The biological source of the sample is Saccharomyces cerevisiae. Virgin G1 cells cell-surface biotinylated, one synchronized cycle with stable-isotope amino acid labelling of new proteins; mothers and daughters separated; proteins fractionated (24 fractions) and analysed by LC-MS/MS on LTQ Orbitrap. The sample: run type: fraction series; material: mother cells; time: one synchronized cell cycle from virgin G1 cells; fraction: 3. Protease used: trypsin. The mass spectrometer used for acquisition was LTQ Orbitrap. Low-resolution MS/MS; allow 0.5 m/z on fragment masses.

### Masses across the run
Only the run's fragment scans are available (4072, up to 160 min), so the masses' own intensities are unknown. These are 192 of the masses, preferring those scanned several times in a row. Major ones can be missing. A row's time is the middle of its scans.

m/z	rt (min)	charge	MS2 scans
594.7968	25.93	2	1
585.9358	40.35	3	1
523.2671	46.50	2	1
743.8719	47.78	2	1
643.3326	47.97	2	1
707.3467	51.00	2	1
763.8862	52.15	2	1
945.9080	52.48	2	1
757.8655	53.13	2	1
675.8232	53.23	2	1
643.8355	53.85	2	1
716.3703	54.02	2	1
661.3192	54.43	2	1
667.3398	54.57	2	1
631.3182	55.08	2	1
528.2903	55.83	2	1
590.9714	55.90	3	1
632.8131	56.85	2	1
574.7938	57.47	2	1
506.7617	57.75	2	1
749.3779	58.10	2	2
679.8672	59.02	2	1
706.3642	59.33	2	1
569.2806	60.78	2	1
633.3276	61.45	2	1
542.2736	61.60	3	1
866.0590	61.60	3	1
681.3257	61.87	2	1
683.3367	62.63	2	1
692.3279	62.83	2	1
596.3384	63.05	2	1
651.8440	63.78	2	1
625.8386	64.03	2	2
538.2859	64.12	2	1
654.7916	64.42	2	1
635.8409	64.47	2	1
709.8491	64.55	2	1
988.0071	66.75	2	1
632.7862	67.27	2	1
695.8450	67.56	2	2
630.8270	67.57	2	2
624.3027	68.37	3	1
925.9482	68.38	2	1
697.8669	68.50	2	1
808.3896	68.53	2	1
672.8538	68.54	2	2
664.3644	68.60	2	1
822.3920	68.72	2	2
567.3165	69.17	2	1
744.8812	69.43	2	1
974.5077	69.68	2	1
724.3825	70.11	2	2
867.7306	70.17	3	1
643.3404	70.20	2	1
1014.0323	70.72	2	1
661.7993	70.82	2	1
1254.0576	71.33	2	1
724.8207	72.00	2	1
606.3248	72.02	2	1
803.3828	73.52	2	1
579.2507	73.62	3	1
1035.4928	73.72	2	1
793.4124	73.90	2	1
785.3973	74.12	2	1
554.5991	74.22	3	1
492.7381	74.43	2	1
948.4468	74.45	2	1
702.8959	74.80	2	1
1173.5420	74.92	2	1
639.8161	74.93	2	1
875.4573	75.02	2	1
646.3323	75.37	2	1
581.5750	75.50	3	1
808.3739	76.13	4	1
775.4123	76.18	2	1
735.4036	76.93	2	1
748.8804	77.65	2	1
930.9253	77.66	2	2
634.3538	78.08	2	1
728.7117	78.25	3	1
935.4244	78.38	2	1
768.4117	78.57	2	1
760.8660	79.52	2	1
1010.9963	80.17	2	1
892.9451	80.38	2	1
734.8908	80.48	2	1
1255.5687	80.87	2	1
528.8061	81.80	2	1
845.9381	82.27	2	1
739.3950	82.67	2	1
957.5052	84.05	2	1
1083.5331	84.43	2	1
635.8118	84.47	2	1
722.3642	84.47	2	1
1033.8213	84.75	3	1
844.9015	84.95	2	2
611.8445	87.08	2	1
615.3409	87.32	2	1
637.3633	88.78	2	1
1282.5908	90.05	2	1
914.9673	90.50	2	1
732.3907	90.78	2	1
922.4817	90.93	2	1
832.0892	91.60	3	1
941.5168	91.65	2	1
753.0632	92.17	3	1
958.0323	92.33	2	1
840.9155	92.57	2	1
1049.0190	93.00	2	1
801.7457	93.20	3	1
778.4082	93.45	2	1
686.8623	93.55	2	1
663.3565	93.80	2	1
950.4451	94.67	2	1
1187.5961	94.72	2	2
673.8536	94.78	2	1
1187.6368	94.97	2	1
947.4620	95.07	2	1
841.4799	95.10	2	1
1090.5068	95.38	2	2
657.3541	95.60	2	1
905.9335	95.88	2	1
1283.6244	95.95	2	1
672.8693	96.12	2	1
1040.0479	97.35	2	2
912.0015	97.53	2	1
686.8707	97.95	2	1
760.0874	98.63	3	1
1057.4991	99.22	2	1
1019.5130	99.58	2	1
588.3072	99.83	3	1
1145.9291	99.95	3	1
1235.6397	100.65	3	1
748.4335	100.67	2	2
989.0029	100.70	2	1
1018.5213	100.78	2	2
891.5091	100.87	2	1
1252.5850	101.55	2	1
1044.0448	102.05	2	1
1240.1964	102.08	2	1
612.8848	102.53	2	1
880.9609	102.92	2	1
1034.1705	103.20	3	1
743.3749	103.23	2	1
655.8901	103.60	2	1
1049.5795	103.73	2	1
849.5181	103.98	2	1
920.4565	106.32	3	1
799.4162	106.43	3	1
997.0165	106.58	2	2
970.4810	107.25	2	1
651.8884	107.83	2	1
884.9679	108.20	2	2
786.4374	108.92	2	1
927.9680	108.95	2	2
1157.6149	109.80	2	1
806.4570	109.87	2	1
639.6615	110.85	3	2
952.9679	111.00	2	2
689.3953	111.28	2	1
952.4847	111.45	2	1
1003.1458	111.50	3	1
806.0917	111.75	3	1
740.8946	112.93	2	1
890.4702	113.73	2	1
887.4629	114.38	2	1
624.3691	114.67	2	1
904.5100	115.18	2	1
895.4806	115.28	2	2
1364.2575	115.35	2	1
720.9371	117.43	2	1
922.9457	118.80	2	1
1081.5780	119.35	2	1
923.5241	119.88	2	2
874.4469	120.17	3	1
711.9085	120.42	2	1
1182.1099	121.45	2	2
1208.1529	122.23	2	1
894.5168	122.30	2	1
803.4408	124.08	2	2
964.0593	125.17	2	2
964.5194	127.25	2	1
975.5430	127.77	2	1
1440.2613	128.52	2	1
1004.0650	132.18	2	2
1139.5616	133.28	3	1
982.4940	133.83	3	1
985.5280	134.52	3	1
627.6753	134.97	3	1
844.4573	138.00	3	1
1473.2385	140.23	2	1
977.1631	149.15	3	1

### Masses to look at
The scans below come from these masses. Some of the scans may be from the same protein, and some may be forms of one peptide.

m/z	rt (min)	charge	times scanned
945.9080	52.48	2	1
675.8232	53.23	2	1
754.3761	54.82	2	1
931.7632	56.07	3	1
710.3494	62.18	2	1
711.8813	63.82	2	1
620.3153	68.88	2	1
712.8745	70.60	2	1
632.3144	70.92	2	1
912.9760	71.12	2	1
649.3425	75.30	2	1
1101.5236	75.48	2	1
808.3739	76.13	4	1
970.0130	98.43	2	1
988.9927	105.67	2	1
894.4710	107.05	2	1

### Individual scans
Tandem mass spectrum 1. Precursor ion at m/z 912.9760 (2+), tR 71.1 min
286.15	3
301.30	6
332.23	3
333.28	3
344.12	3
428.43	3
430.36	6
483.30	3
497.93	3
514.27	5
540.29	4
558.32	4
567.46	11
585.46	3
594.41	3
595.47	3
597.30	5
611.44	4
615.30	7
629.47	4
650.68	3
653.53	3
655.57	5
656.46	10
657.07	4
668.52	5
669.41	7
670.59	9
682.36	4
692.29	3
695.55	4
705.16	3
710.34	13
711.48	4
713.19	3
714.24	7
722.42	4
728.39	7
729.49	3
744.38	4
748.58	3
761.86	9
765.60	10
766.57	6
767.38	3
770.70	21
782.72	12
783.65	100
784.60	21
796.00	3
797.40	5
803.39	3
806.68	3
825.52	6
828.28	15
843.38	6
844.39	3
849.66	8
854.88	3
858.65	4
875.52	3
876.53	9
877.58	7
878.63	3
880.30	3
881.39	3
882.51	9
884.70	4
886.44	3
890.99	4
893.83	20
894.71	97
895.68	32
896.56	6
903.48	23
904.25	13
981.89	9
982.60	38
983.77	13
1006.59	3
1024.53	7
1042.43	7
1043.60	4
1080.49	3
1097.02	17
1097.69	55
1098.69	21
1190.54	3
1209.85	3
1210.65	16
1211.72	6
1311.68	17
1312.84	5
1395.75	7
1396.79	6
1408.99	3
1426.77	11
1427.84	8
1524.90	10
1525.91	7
Top candidate: AVDIDTIDAQPLHEGPK(+6.02)
Conf.: 99%
Annotation:
b3	286.15
b5	514.27
b6-H2O	597.30
b6	615.30
y12²⁺	656.46
y6-H2O	668.52
y6-NH3	669.41
b7-H2O	710.34
b7-H2O+i	711.48
b7	728.39
b7+i	729.49
y7-H2O	765.60
y14²⁺	770.70
y7	783.65
y7+i	784.60
b8-H2O	825.52
y15²⁺ or b16-H2O²⁺	828.28
b8	843.38
b8+i	844.39
y9	982.60
y9+i	983.77
b10-H2O	1024.53
b10	1042.43
b10+i	1043.60
y10	1097.69
y10+i	1098.69
y11	1210.65
y11+i	1211.72
y12	1311.68
y12+i	1312.84
y13	1426.77
y13+i	1427.84

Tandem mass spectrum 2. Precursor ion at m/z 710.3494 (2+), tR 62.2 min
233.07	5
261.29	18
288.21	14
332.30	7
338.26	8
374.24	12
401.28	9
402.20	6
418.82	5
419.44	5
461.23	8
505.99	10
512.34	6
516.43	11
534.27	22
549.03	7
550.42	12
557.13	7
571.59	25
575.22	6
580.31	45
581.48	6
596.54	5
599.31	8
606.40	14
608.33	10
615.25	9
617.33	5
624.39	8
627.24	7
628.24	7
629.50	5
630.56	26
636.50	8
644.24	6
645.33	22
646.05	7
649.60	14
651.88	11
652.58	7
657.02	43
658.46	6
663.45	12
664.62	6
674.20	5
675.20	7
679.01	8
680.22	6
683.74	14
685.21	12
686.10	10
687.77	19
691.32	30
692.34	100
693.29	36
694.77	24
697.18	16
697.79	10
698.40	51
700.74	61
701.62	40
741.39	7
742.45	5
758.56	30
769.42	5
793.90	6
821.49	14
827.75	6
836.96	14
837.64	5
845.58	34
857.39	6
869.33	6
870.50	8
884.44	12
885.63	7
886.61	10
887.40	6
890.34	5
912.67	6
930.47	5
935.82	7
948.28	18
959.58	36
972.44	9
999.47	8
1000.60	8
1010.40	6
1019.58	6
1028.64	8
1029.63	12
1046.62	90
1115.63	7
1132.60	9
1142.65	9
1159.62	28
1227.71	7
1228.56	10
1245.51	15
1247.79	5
Top candidate: MEISNSQNDIIR
Conf.: 99%
Annotation:
a2	233.07
b2	261.29
y2	288.21
b3	374.24
y3	401.28
b4	461.23
y4	516.43
b5	575.22
y10²⁺	580.31
y5	630.56
b6-H2O	644.24
b6-NH3 or y11²⁺	645.33
y6-NH3	741.39
y6	758.56
y7	845.58
y8	959.58
b9	1019.58
y9-H2O	1028.64
y9-NH3	1029.63
y9	1046.62
b10-NH3	1115.63
b10	1132.60
y10-NH3	1142.65
y10	1159.62
b11-H2O	1227.71
b11-NH3	1228.56
b11	1245.51

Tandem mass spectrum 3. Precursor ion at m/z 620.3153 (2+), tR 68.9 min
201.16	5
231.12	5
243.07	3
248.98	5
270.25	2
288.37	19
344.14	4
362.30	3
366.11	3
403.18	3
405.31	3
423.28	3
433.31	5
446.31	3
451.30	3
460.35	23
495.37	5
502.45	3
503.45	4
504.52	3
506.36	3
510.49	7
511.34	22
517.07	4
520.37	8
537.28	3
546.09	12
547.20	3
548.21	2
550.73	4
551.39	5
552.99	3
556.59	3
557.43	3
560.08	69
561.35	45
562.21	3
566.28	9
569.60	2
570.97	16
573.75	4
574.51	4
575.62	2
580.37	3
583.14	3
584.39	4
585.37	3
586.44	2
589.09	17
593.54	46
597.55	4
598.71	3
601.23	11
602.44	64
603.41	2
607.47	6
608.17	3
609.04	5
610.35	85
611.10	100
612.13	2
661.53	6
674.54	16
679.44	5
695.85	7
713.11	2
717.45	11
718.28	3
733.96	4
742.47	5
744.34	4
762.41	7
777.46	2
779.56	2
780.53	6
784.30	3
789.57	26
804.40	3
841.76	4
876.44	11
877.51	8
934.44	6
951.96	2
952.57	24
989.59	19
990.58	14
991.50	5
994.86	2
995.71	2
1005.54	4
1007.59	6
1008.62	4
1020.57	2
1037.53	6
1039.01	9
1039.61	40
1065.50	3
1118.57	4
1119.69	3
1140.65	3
Top candidate: VTSYDITGDIR
Conf.: 99%
Annotation:
b2	201.16
y2 or b3	288.37
y3	403.18
a4	423.28
b4-H2O	433.31
b4	451.30
y4	460.35
y9-H2O²⁺	511.34
y5	561.35
y5+i	562.21
b5	566.28
y10²⁺	570.97
parent-H2O²⁺	611.10
y6	674.54
b6	679.44
b7-H2O	762.41
b7	780.53
y7	789.57
y8 or b9	952.57
y9	1039.61
b10	1065.50
y10	1140.65

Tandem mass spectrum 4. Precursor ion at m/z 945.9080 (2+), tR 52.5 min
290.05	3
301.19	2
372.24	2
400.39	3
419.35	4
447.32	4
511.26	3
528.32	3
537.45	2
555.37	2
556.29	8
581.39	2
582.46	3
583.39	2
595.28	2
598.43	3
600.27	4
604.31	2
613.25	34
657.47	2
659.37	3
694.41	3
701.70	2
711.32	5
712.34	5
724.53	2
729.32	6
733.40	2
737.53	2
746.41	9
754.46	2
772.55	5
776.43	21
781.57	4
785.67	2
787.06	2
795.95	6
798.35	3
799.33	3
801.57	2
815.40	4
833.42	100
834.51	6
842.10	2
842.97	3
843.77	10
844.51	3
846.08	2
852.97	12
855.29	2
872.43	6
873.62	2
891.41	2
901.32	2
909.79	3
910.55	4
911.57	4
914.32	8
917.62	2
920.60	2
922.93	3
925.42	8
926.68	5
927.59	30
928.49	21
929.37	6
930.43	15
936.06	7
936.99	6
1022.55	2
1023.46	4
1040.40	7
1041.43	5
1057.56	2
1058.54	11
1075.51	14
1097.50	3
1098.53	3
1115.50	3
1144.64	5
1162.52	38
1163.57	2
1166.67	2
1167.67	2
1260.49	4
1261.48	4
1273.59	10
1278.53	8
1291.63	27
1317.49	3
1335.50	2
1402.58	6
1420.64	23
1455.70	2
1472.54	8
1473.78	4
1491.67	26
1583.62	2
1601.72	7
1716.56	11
Top candidate: GENVAEESEIGYGHEDR
Conf.: 99%
Annotation:
y2	290.05
b3	301.19
a4	372.24
y3	419.35
y4	556.29
y5-H2O	595.28
b6	600.27
y5	613.25
b7-H2O	711.32
b7-NH3	712.34
b7	729.32
y13²⁺	746.41
y6	776.43
y14²⁺	795.95
b8-H2O	798.35
b8-NH3	799.33
y7-H2O	815.40
y7	833.42
y7+i	834.51
y15²⁺	852.97
b10-H2O	1040.40
y9-H2O	1057.56
b10	1058.54
y9	1075.51
b11-H2O	1097.50
b11-NH3	1098.53
b11	1115.50
y10	1162.52
y10+i	1163.57
b12-H2O	1260.49
y11-H2O	1273.59
b12	1278.53
y11	1291.63
y12-H2O	1402.58
y12	1420.64
b14-NH3	1455.70
b14	1472.54
y13	1491.67
b15-H2O	1583.62
b15	1601.72
b16	1716.56

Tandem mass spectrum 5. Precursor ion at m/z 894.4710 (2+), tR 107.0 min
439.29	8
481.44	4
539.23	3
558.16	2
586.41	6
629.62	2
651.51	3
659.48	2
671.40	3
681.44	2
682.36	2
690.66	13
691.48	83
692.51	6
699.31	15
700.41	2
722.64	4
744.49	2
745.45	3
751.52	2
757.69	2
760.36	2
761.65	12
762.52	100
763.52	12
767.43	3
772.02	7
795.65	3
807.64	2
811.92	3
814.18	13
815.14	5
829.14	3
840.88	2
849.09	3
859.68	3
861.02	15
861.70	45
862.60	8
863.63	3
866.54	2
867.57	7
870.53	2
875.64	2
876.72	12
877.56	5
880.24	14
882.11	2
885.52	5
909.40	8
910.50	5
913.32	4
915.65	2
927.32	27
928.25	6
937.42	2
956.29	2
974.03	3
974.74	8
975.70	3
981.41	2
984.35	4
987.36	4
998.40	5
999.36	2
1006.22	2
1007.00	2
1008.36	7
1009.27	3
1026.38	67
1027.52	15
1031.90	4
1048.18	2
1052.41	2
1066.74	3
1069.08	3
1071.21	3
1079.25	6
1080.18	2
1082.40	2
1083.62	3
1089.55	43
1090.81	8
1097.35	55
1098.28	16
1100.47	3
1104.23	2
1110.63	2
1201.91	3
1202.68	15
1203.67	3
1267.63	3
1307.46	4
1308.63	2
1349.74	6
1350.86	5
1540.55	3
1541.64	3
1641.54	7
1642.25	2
Top candidate: C(+57.02)DYFIDIVAPINLTK(+6.02)
Conf.: 99%
Annotation:
b3	439.29
y4	481.44
a4	558.16
a5	671.40
y6	691.48
y6+i	692.51
b5	699.31
b5+i	700.41
y7-H2O	744.49
y7-NH3	745.45
y7	762.52
y7+i	763.52
b6	814.18
b6+i	815.14
y8	861.70
y8+i	862.60
b7-H2O	909.40
b7-H2O+i	910.50
b7	927.32
b7+i	928.25
y9	974.74
y9+i	975.70
b8-H2O	1008.36
b8-H2O+i	1009.27
b8	1026.38
b8+i	1027.52
y10	1089.55
b9	1097.35
b9+i	1098.28
y11	1202.68
y11+i	1203.67
y12	1349.74
y12+i	1350.86

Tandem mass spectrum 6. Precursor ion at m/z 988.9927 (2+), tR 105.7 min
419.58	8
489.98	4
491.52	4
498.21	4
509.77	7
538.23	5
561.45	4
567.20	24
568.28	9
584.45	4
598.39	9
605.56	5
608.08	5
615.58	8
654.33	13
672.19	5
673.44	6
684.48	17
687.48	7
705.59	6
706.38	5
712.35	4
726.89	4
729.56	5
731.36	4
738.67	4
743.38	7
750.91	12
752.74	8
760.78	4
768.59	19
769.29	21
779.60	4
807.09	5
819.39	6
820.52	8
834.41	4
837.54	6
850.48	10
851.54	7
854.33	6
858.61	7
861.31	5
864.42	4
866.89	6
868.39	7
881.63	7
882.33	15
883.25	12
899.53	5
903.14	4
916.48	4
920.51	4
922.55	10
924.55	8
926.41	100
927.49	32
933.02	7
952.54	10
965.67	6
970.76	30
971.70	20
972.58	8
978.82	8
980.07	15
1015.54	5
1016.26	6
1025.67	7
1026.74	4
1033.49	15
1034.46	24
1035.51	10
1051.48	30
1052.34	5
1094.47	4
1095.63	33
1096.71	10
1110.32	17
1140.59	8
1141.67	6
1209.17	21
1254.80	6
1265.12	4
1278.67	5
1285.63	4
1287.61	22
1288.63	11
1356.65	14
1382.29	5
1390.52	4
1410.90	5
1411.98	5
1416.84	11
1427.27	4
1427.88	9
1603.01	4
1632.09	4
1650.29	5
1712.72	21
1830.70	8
Top candidate: MITNTEFDVPVDWLYK(+6.02)
Conf.: 99%
Annotation:
b5	561.45
y4-NH3	598.39
b6-H2O	672.19
y5-H2O	712.35
b7-H2O	819.39
b7-NH3	820.52
b7	837.54
y7	926.41
y7+i	927.49
b8	952.54
parent-H2O²⁺	980.07
y8	1025.67
y8+i	1026.74
b9-H2O	1033.49
b9-NH3	1034.46
b9-NH3+i	1035.51
b9	1051.48
b9+i	1052.34
y9	1140.59
y9+i	1141.67
y10	1287.61
y10+i	1288.63
y11	1416.84

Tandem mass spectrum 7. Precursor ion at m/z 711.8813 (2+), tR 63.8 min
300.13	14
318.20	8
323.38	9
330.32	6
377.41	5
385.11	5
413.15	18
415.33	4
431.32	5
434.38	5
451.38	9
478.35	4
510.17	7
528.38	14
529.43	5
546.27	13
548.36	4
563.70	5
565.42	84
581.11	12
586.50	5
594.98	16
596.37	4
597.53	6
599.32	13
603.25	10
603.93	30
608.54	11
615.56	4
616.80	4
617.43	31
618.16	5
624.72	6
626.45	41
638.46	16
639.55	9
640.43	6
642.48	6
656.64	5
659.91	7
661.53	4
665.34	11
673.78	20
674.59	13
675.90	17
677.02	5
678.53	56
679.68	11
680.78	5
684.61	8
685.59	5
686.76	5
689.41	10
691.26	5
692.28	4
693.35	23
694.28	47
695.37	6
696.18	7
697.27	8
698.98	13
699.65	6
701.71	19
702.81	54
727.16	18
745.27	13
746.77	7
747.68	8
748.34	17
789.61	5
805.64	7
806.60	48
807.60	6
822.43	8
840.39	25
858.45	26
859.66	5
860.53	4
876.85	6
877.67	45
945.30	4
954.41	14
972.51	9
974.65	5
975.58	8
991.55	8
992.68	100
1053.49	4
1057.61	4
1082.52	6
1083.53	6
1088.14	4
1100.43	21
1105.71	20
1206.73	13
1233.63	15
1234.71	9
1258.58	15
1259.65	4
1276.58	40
Top candidate: SETIDAQINQGLK(+6.02)
Conf.: 99%
Annotation:
b3-H2O	300.13
b3	318.20
y3	323.38
b4	431.32
y4-NH3	434.38
y4	451.38
b5-H2O	528.38
b5-H2O+i	529.43
b5	546.27
y5-NH3	548.36
y5	565.42
b6-H2O	599.32
y11²⁺	603.93
b6	617.43
y6-NH3	661.53
y6	678.53
y6+i	679.68
parent-H2O²⁺	702.81
y7-NH3	789.61
y7	806.60
y7+i	807.60
b8	858.45
y8	877.67
b9	972.51
y9-H2O	974.65
y9-NH3	975.58
y9	992.68
b10-H2O	1082.52
y10	1105.71
y11	1206.73

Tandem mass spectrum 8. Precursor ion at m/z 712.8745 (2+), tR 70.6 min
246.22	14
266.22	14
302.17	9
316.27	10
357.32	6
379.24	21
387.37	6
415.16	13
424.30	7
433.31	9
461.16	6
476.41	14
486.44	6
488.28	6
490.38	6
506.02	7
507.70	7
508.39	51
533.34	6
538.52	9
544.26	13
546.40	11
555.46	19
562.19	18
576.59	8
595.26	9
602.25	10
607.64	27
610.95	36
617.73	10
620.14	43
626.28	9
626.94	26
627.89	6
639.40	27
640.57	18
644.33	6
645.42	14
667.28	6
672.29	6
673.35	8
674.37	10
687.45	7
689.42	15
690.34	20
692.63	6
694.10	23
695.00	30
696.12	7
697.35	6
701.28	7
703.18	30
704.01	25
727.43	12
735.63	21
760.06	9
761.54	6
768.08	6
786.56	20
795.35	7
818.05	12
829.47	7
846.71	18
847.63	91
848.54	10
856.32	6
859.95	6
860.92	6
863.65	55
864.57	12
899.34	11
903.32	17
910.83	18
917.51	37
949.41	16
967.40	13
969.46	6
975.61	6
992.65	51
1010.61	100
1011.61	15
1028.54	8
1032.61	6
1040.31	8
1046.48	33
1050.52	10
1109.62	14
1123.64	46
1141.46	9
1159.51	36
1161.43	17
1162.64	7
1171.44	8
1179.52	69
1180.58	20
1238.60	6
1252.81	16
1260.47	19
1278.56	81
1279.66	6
Top candidate: TAEMEQQVEILK(+6.02)
Conf.: 99%
Annotation:
y2	266.22
b3	302.17
y3	379.24
b4-H2O	415.16
b4	433.31
y4-H2O	490.38
y4	508.39
b5-H2O	544.26
b5	562.19
y10²⁺	626.94
b6-H2O	672.29
b6-NH3	673.35
b6	690.34
y6	735.63
y7	863.65
y7+i	864.57
b8	917.51
y8-NH3	975.61
y8	992.65
b9-H2O	1028.54
b9	1046.48
y9	1123.64
b10	1159.51
y10	1252.81

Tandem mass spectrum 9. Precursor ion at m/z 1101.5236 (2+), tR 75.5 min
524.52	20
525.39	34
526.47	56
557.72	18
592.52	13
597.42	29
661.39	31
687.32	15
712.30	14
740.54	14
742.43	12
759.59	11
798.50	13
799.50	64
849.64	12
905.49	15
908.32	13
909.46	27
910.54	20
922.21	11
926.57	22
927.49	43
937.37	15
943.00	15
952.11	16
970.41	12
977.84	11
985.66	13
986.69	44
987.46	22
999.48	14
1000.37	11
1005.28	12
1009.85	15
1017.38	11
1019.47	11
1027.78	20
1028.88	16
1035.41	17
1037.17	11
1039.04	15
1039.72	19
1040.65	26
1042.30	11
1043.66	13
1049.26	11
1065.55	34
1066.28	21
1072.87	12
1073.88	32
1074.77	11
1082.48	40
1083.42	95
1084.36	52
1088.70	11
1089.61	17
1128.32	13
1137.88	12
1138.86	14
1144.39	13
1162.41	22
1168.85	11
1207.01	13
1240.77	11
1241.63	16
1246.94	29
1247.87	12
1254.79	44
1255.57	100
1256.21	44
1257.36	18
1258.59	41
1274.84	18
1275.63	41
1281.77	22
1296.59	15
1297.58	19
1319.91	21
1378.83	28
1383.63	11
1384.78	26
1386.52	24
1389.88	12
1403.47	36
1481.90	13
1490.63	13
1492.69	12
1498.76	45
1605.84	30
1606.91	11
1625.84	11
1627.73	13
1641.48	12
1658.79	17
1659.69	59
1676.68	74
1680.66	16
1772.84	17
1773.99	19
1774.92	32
Top candidate: NNAQFENSEQIQSDAPYLK(+6.02)
Conf.: 99%
Annotation:
y4	526.47
y5	597.42
b6-NH3	687.32
y6	712.30
y7	799.50
b8	905.49
y8	927.49
y16²⁺	952.11
y9	1040.65
b11-NH3	1258.59
b11	1275.63
y11	1297.58
y12	1384.78
b13	1490.63
y13	1498.76
b14	1605.84
b14+i	1606.91
y14	1627.73
b15-H2O	1658.79
b15	1676.68
y15	1774.92

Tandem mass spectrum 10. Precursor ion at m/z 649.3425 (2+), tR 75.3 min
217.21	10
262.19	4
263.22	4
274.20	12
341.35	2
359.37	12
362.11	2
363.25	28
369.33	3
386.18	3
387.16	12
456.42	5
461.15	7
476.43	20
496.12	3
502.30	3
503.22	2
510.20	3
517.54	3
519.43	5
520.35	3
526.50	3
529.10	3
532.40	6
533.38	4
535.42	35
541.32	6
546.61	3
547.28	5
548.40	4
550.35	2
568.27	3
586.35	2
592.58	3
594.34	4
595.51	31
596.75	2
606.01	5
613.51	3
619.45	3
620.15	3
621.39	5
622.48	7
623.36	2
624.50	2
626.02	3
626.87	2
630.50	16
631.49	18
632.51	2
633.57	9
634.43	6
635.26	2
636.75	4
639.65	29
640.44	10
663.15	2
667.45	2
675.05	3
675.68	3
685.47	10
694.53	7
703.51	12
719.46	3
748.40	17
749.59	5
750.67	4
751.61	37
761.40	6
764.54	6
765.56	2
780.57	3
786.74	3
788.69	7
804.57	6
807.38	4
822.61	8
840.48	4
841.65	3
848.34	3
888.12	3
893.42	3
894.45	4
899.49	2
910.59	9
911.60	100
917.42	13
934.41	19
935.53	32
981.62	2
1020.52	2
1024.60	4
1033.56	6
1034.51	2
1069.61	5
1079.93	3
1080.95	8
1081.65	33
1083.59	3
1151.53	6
Top candidate: SEGIC(+57.02)GVLITDK(+6.02)
Conf.: 98%
Annotation:
b2	217.21
b3	274.20
a4	359.37
b4	387.16
b5	547.28
b6-H2O	586.35
y5	595.51
b7-H2O	685.47
y6	694.53
b7	703.51
y7	751.61
y8	911.60
y9	1024.60
y10	1081.65

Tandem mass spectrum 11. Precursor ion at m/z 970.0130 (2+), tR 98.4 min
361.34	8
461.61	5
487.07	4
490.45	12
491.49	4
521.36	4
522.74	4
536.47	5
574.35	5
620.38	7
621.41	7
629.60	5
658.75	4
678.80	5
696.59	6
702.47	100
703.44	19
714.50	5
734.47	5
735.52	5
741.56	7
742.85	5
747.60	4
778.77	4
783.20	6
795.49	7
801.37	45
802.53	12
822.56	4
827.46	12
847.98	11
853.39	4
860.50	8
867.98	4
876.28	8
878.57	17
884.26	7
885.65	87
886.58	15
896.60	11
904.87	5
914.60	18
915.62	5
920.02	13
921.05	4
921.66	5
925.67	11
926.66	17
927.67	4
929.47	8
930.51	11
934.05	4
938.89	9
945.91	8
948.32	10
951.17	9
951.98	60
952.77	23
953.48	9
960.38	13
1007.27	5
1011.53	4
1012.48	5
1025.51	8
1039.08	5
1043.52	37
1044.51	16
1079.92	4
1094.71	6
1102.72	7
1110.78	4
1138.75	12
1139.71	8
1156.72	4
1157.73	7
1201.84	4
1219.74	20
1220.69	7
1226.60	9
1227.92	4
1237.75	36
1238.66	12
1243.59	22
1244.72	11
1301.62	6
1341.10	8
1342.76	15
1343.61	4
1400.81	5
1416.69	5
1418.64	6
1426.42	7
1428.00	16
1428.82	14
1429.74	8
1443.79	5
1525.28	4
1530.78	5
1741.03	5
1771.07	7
Top candidate: TPPISTVSIEIVPDEWR
Conf.: 99%
Annotation:
y2	361.34
y3	490.45
y3+i	491.49
b7	696.59
y5	702.47
y5+i	703.44
y6	801.37
y6+i	802.53
y14²⁺	822.56
b9-H2O	878.57
b9	896.60
y7	914.60
y7+i	915.62
y8	1043.52
y8+i	1044.51
b11	1138.75
y9	1156.72
b12-H2O	1219.74
b12-H2O+i	1220.69
y10-NH3	1226.60
b12	1237.75
b12+i	1238.66
y10	1243.59
y10+i	1244.72
y11	1342.76
y11+i	1343.61
y12	1443.79
y13	1530.78
y15	1741.03

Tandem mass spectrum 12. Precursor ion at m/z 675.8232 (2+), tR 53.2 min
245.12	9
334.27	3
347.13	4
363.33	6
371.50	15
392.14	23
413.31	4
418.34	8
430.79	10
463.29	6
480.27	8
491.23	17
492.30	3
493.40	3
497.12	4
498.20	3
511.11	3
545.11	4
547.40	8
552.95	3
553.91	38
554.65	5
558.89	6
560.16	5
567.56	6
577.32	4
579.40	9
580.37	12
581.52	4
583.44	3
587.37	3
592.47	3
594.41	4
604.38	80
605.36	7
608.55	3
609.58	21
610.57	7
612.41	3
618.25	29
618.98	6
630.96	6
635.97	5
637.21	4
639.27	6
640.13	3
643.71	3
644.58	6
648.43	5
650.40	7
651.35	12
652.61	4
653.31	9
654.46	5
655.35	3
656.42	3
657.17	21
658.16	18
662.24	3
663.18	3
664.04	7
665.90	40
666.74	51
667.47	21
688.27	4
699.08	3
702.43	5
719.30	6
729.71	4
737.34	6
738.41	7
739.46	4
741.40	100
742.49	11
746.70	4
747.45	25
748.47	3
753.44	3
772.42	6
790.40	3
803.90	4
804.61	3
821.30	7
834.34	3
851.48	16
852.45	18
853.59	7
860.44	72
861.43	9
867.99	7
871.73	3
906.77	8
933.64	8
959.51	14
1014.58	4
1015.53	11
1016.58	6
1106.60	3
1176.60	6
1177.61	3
Top candidate: DEFVLHGENER(+6.02)
Conf.: 99%
Annotation:
b2	245.12
b6²⁺	371.50
b3	392.14
y7²⁺	430.79
a4	463.29
b4	491.23
b4+i	492.30
y9²⁺	553.91
b5	604.38
b5+i	605.36
y10²⁺	618.25
parent-H2O²⁺	666.74
b6	741.40
b6+i	742.49
y6	747.45
y6+i	748.47
y7	860.44
y7+i	861.43
y8	959.51
y9	1106.60

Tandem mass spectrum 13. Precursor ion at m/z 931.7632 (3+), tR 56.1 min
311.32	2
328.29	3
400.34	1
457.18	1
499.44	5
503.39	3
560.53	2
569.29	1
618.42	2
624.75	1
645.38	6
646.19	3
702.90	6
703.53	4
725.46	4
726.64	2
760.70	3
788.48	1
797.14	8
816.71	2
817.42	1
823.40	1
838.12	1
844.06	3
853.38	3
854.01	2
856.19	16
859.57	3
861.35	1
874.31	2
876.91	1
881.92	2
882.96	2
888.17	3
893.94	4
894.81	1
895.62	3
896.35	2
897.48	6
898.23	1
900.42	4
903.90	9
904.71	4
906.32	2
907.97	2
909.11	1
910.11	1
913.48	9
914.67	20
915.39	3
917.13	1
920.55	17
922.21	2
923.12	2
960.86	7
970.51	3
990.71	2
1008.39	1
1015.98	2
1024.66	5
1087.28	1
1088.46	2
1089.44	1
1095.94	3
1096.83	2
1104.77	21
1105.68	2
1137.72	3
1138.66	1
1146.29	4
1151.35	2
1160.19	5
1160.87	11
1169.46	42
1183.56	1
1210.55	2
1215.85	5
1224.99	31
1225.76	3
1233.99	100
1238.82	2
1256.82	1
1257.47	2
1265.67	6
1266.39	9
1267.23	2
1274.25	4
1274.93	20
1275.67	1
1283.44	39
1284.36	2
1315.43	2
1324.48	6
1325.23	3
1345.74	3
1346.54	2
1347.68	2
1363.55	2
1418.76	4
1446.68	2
Top candidate: NNVEEC(+57.02)QITISKEEEEQDDKEVK
Conf.: 99%
Annotation:
b3	328.29
y4	503.39
y5	618.42
y13²⁺	797.14
y14²⁺	853.38
b7-H2O or y21³⁺	856.19
y15²⁺	903.90
y17²⁺	1024.66
y18²⁺	1104.77
y19-NH3²⁺	1160.87
y19²⁺	1169.46
y20-H2O²⁺ or y20-NH3²⁺	1224.99
y20²⁺	1233.99
b21-NH3²⁺	1266.39
b21²⁺	1274.93
y21²⁺	1283.44

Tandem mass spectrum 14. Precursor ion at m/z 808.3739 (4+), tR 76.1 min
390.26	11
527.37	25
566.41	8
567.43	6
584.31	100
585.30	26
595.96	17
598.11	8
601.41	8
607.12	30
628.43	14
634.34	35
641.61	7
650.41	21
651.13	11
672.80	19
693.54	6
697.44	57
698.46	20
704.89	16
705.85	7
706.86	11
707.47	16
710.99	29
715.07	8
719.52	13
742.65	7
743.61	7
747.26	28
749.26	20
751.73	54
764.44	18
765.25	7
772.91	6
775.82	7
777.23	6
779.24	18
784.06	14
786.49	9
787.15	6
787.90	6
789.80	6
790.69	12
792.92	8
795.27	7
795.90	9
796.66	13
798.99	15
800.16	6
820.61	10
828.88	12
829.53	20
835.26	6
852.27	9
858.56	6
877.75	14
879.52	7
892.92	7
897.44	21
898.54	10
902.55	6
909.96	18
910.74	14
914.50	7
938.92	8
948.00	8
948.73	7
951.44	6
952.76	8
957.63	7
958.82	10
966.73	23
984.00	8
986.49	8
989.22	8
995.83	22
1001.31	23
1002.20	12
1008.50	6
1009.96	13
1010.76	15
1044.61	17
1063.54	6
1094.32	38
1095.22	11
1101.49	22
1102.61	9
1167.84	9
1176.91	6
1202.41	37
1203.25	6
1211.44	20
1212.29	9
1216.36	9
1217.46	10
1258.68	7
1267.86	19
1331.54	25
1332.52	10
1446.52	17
Top candidate: VEENEKQEDDDDKEDISPAFSLLGHTNR
Conf.: 99%
Annotation:
y3	390.26
y4	527.37
y5	584.31
y5+i	585.30
b15³⁺ or y11²⁺	607.12
y17³⁺	634.34
y12²⁺	650.41
y6	697.44
y6+i	698.46
y13²⁺	706.86
y14²⁺	764.44
b13²⁺	787.90
b14²⁺	852.27
y8-H2O	879.52
y16²⁺	892.92
y8	897.44
y8+i	898.54
b15²⁺	909.96
b16²⁺	966.73
b8	986.49
b17²⁺	1009.96
y9	1044.61
b19²⁺	1094.32
b9	1101.49
b9+i	1102.61
b20²⁺	1167.84
b21-H2O²⁺ or b21-NH3²⁺	1202.41
b22-H2O²⁺	1258.68
b22²⁺	1267.86
b11	1331.54
b11+i	1332.52
b12	1446.52

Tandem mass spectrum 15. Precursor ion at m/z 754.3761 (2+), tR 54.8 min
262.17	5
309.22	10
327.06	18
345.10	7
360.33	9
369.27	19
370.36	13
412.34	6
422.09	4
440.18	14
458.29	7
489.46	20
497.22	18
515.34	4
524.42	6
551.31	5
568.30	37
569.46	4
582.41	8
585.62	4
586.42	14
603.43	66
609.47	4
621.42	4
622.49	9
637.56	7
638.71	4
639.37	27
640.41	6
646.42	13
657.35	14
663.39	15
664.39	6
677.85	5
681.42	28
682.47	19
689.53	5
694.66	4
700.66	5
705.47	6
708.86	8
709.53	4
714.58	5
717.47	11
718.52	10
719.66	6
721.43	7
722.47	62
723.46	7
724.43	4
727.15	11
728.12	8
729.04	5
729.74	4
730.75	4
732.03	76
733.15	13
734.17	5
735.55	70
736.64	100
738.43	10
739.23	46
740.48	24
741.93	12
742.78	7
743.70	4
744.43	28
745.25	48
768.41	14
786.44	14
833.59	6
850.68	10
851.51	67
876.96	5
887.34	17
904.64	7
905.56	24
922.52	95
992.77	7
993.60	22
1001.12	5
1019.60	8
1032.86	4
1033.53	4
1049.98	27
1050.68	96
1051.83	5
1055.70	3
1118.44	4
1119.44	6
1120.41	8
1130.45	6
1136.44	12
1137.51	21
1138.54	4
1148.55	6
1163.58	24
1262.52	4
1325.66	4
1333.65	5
Top candidate: ESQIGAAELNENAR(+6.02)
Conf.: 99%
Annotation:
b4	458.29
b5-H2O or y9²⁺	497.22
b5	515.34
b6-H2O	568.30
y11²⁺	582.41
b6	586.42
y5	609.47
b7-H2O	639.37
y12²⁺	646.42
b7	657.35
y6-NH3	705.47
y6	722.47
y6+i	723.46
parent-H2O²⁺	745.25
b8-H2O	768.41
b8	786.44
y7	851.51
y8-NH3	905.56
y8	922.52
y9	993.60
y10-NH3	1033.53
y10	1050.68
y10+i	1051.83
y11	1163.58

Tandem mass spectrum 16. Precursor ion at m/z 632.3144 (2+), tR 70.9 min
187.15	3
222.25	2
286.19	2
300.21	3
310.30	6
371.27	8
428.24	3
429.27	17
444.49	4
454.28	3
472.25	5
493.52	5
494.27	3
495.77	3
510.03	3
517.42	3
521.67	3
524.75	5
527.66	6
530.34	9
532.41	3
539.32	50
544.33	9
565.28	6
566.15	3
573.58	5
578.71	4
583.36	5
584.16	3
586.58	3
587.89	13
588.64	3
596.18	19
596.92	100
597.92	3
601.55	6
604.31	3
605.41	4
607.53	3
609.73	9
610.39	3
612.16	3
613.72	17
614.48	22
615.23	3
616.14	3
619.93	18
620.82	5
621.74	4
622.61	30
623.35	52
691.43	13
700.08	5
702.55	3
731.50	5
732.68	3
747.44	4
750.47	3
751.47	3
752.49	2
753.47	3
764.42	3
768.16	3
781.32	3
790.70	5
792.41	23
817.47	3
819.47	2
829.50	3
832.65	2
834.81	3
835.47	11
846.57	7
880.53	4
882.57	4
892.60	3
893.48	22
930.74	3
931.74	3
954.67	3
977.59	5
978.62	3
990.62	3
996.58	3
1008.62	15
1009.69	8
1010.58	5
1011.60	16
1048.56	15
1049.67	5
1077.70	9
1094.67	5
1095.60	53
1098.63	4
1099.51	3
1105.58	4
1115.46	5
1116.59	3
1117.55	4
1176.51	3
Top candidate: APSDTTFDLYK(+6.02)
Conf.: 99%
Annotation:
b4	371.27
y3	429.27
b5-H2O	454.28
b5	472.25
y9-H2O²⁺	539.32
y4	544.33
y10-H2O²⁺	587.89
y10²⁺	596.92
parent-H2O²⁺	623.35
y5	691.43
y6	792.41
b8-H2O	817.47
b8	835.47
y7	893.48
y8-H2O	990.62
y8	1008.62
y8+i	1009.69
y9-H2O	1077.70
y9	1095.60

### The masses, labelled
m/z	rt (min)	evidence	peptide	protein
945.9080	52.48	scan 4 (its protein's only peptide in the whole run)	GENVAEESEIGYGHEDR	BBC1 (rests on one peptide)
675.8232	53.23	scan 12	DEFVLHGENER(+6.02)	RPA49
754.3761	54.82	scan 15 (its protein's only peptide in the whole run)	ESQIGAAELNENAR(+6.02)	SNF12 (rests on one peptide)
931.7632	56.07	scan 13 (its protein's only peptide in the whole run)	NNVEEC(+57.02)QITISKEEEEQDDKEVK	LAM5 (rests on one peptide)
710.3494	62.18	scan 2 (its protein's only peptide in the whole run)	MEISNSQNDIIR	BUD6 (rests on one peptide)
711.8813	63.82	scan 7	SETIDAQINQGLK(+6.02)	YOL098C
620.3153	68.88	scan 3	VTSYDITGDIR	ISW2
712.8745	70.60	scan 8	TAEMEQQVEILK(+6.02)	SLA2
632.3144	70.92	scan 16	APSDTTFDLYK(+6.02)	RPA49
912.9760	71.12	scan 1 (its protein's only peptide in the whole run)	AVDIDTIDAQPLHEGPK(+6.02)	VBA4 (rests on one peptide)
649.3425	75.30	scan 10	SEGIC(+57.02)GVLITDK(+6.02)	YKT6
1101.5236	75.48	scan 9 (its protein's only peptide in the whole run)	NNAQFENSEQIQSDAPYLK(+6.02)	YGL082W (rests on one peptide)
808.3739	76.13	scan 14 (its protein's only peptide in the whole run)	VEENEKQEDDDDKEDISPAFSLLGHTNR	MAK11 (rests on one peptide)
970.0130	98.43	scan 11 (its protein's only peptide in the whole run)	TPPISTVSIEIVPDEWR	MTR10 (rests on one peptide)
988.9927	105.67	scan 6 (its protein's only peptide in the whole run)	MITNTEFDVPVDWLYK(+6.02)	GIP3 (rests on one peptide)
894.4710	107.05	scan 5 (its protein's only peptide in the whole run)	C(+57.02)DYFIDIVAPINLTK(+6.02)	ALG9 (rests on one peptide)

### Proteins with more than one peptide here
- Scans 12 and 16: 2 peptides of DNA-directed RNA polymerase I subunit RPA49 (RPA49, Q01080). These scans cover residues 32-42 and 49-59 of its 415 residues.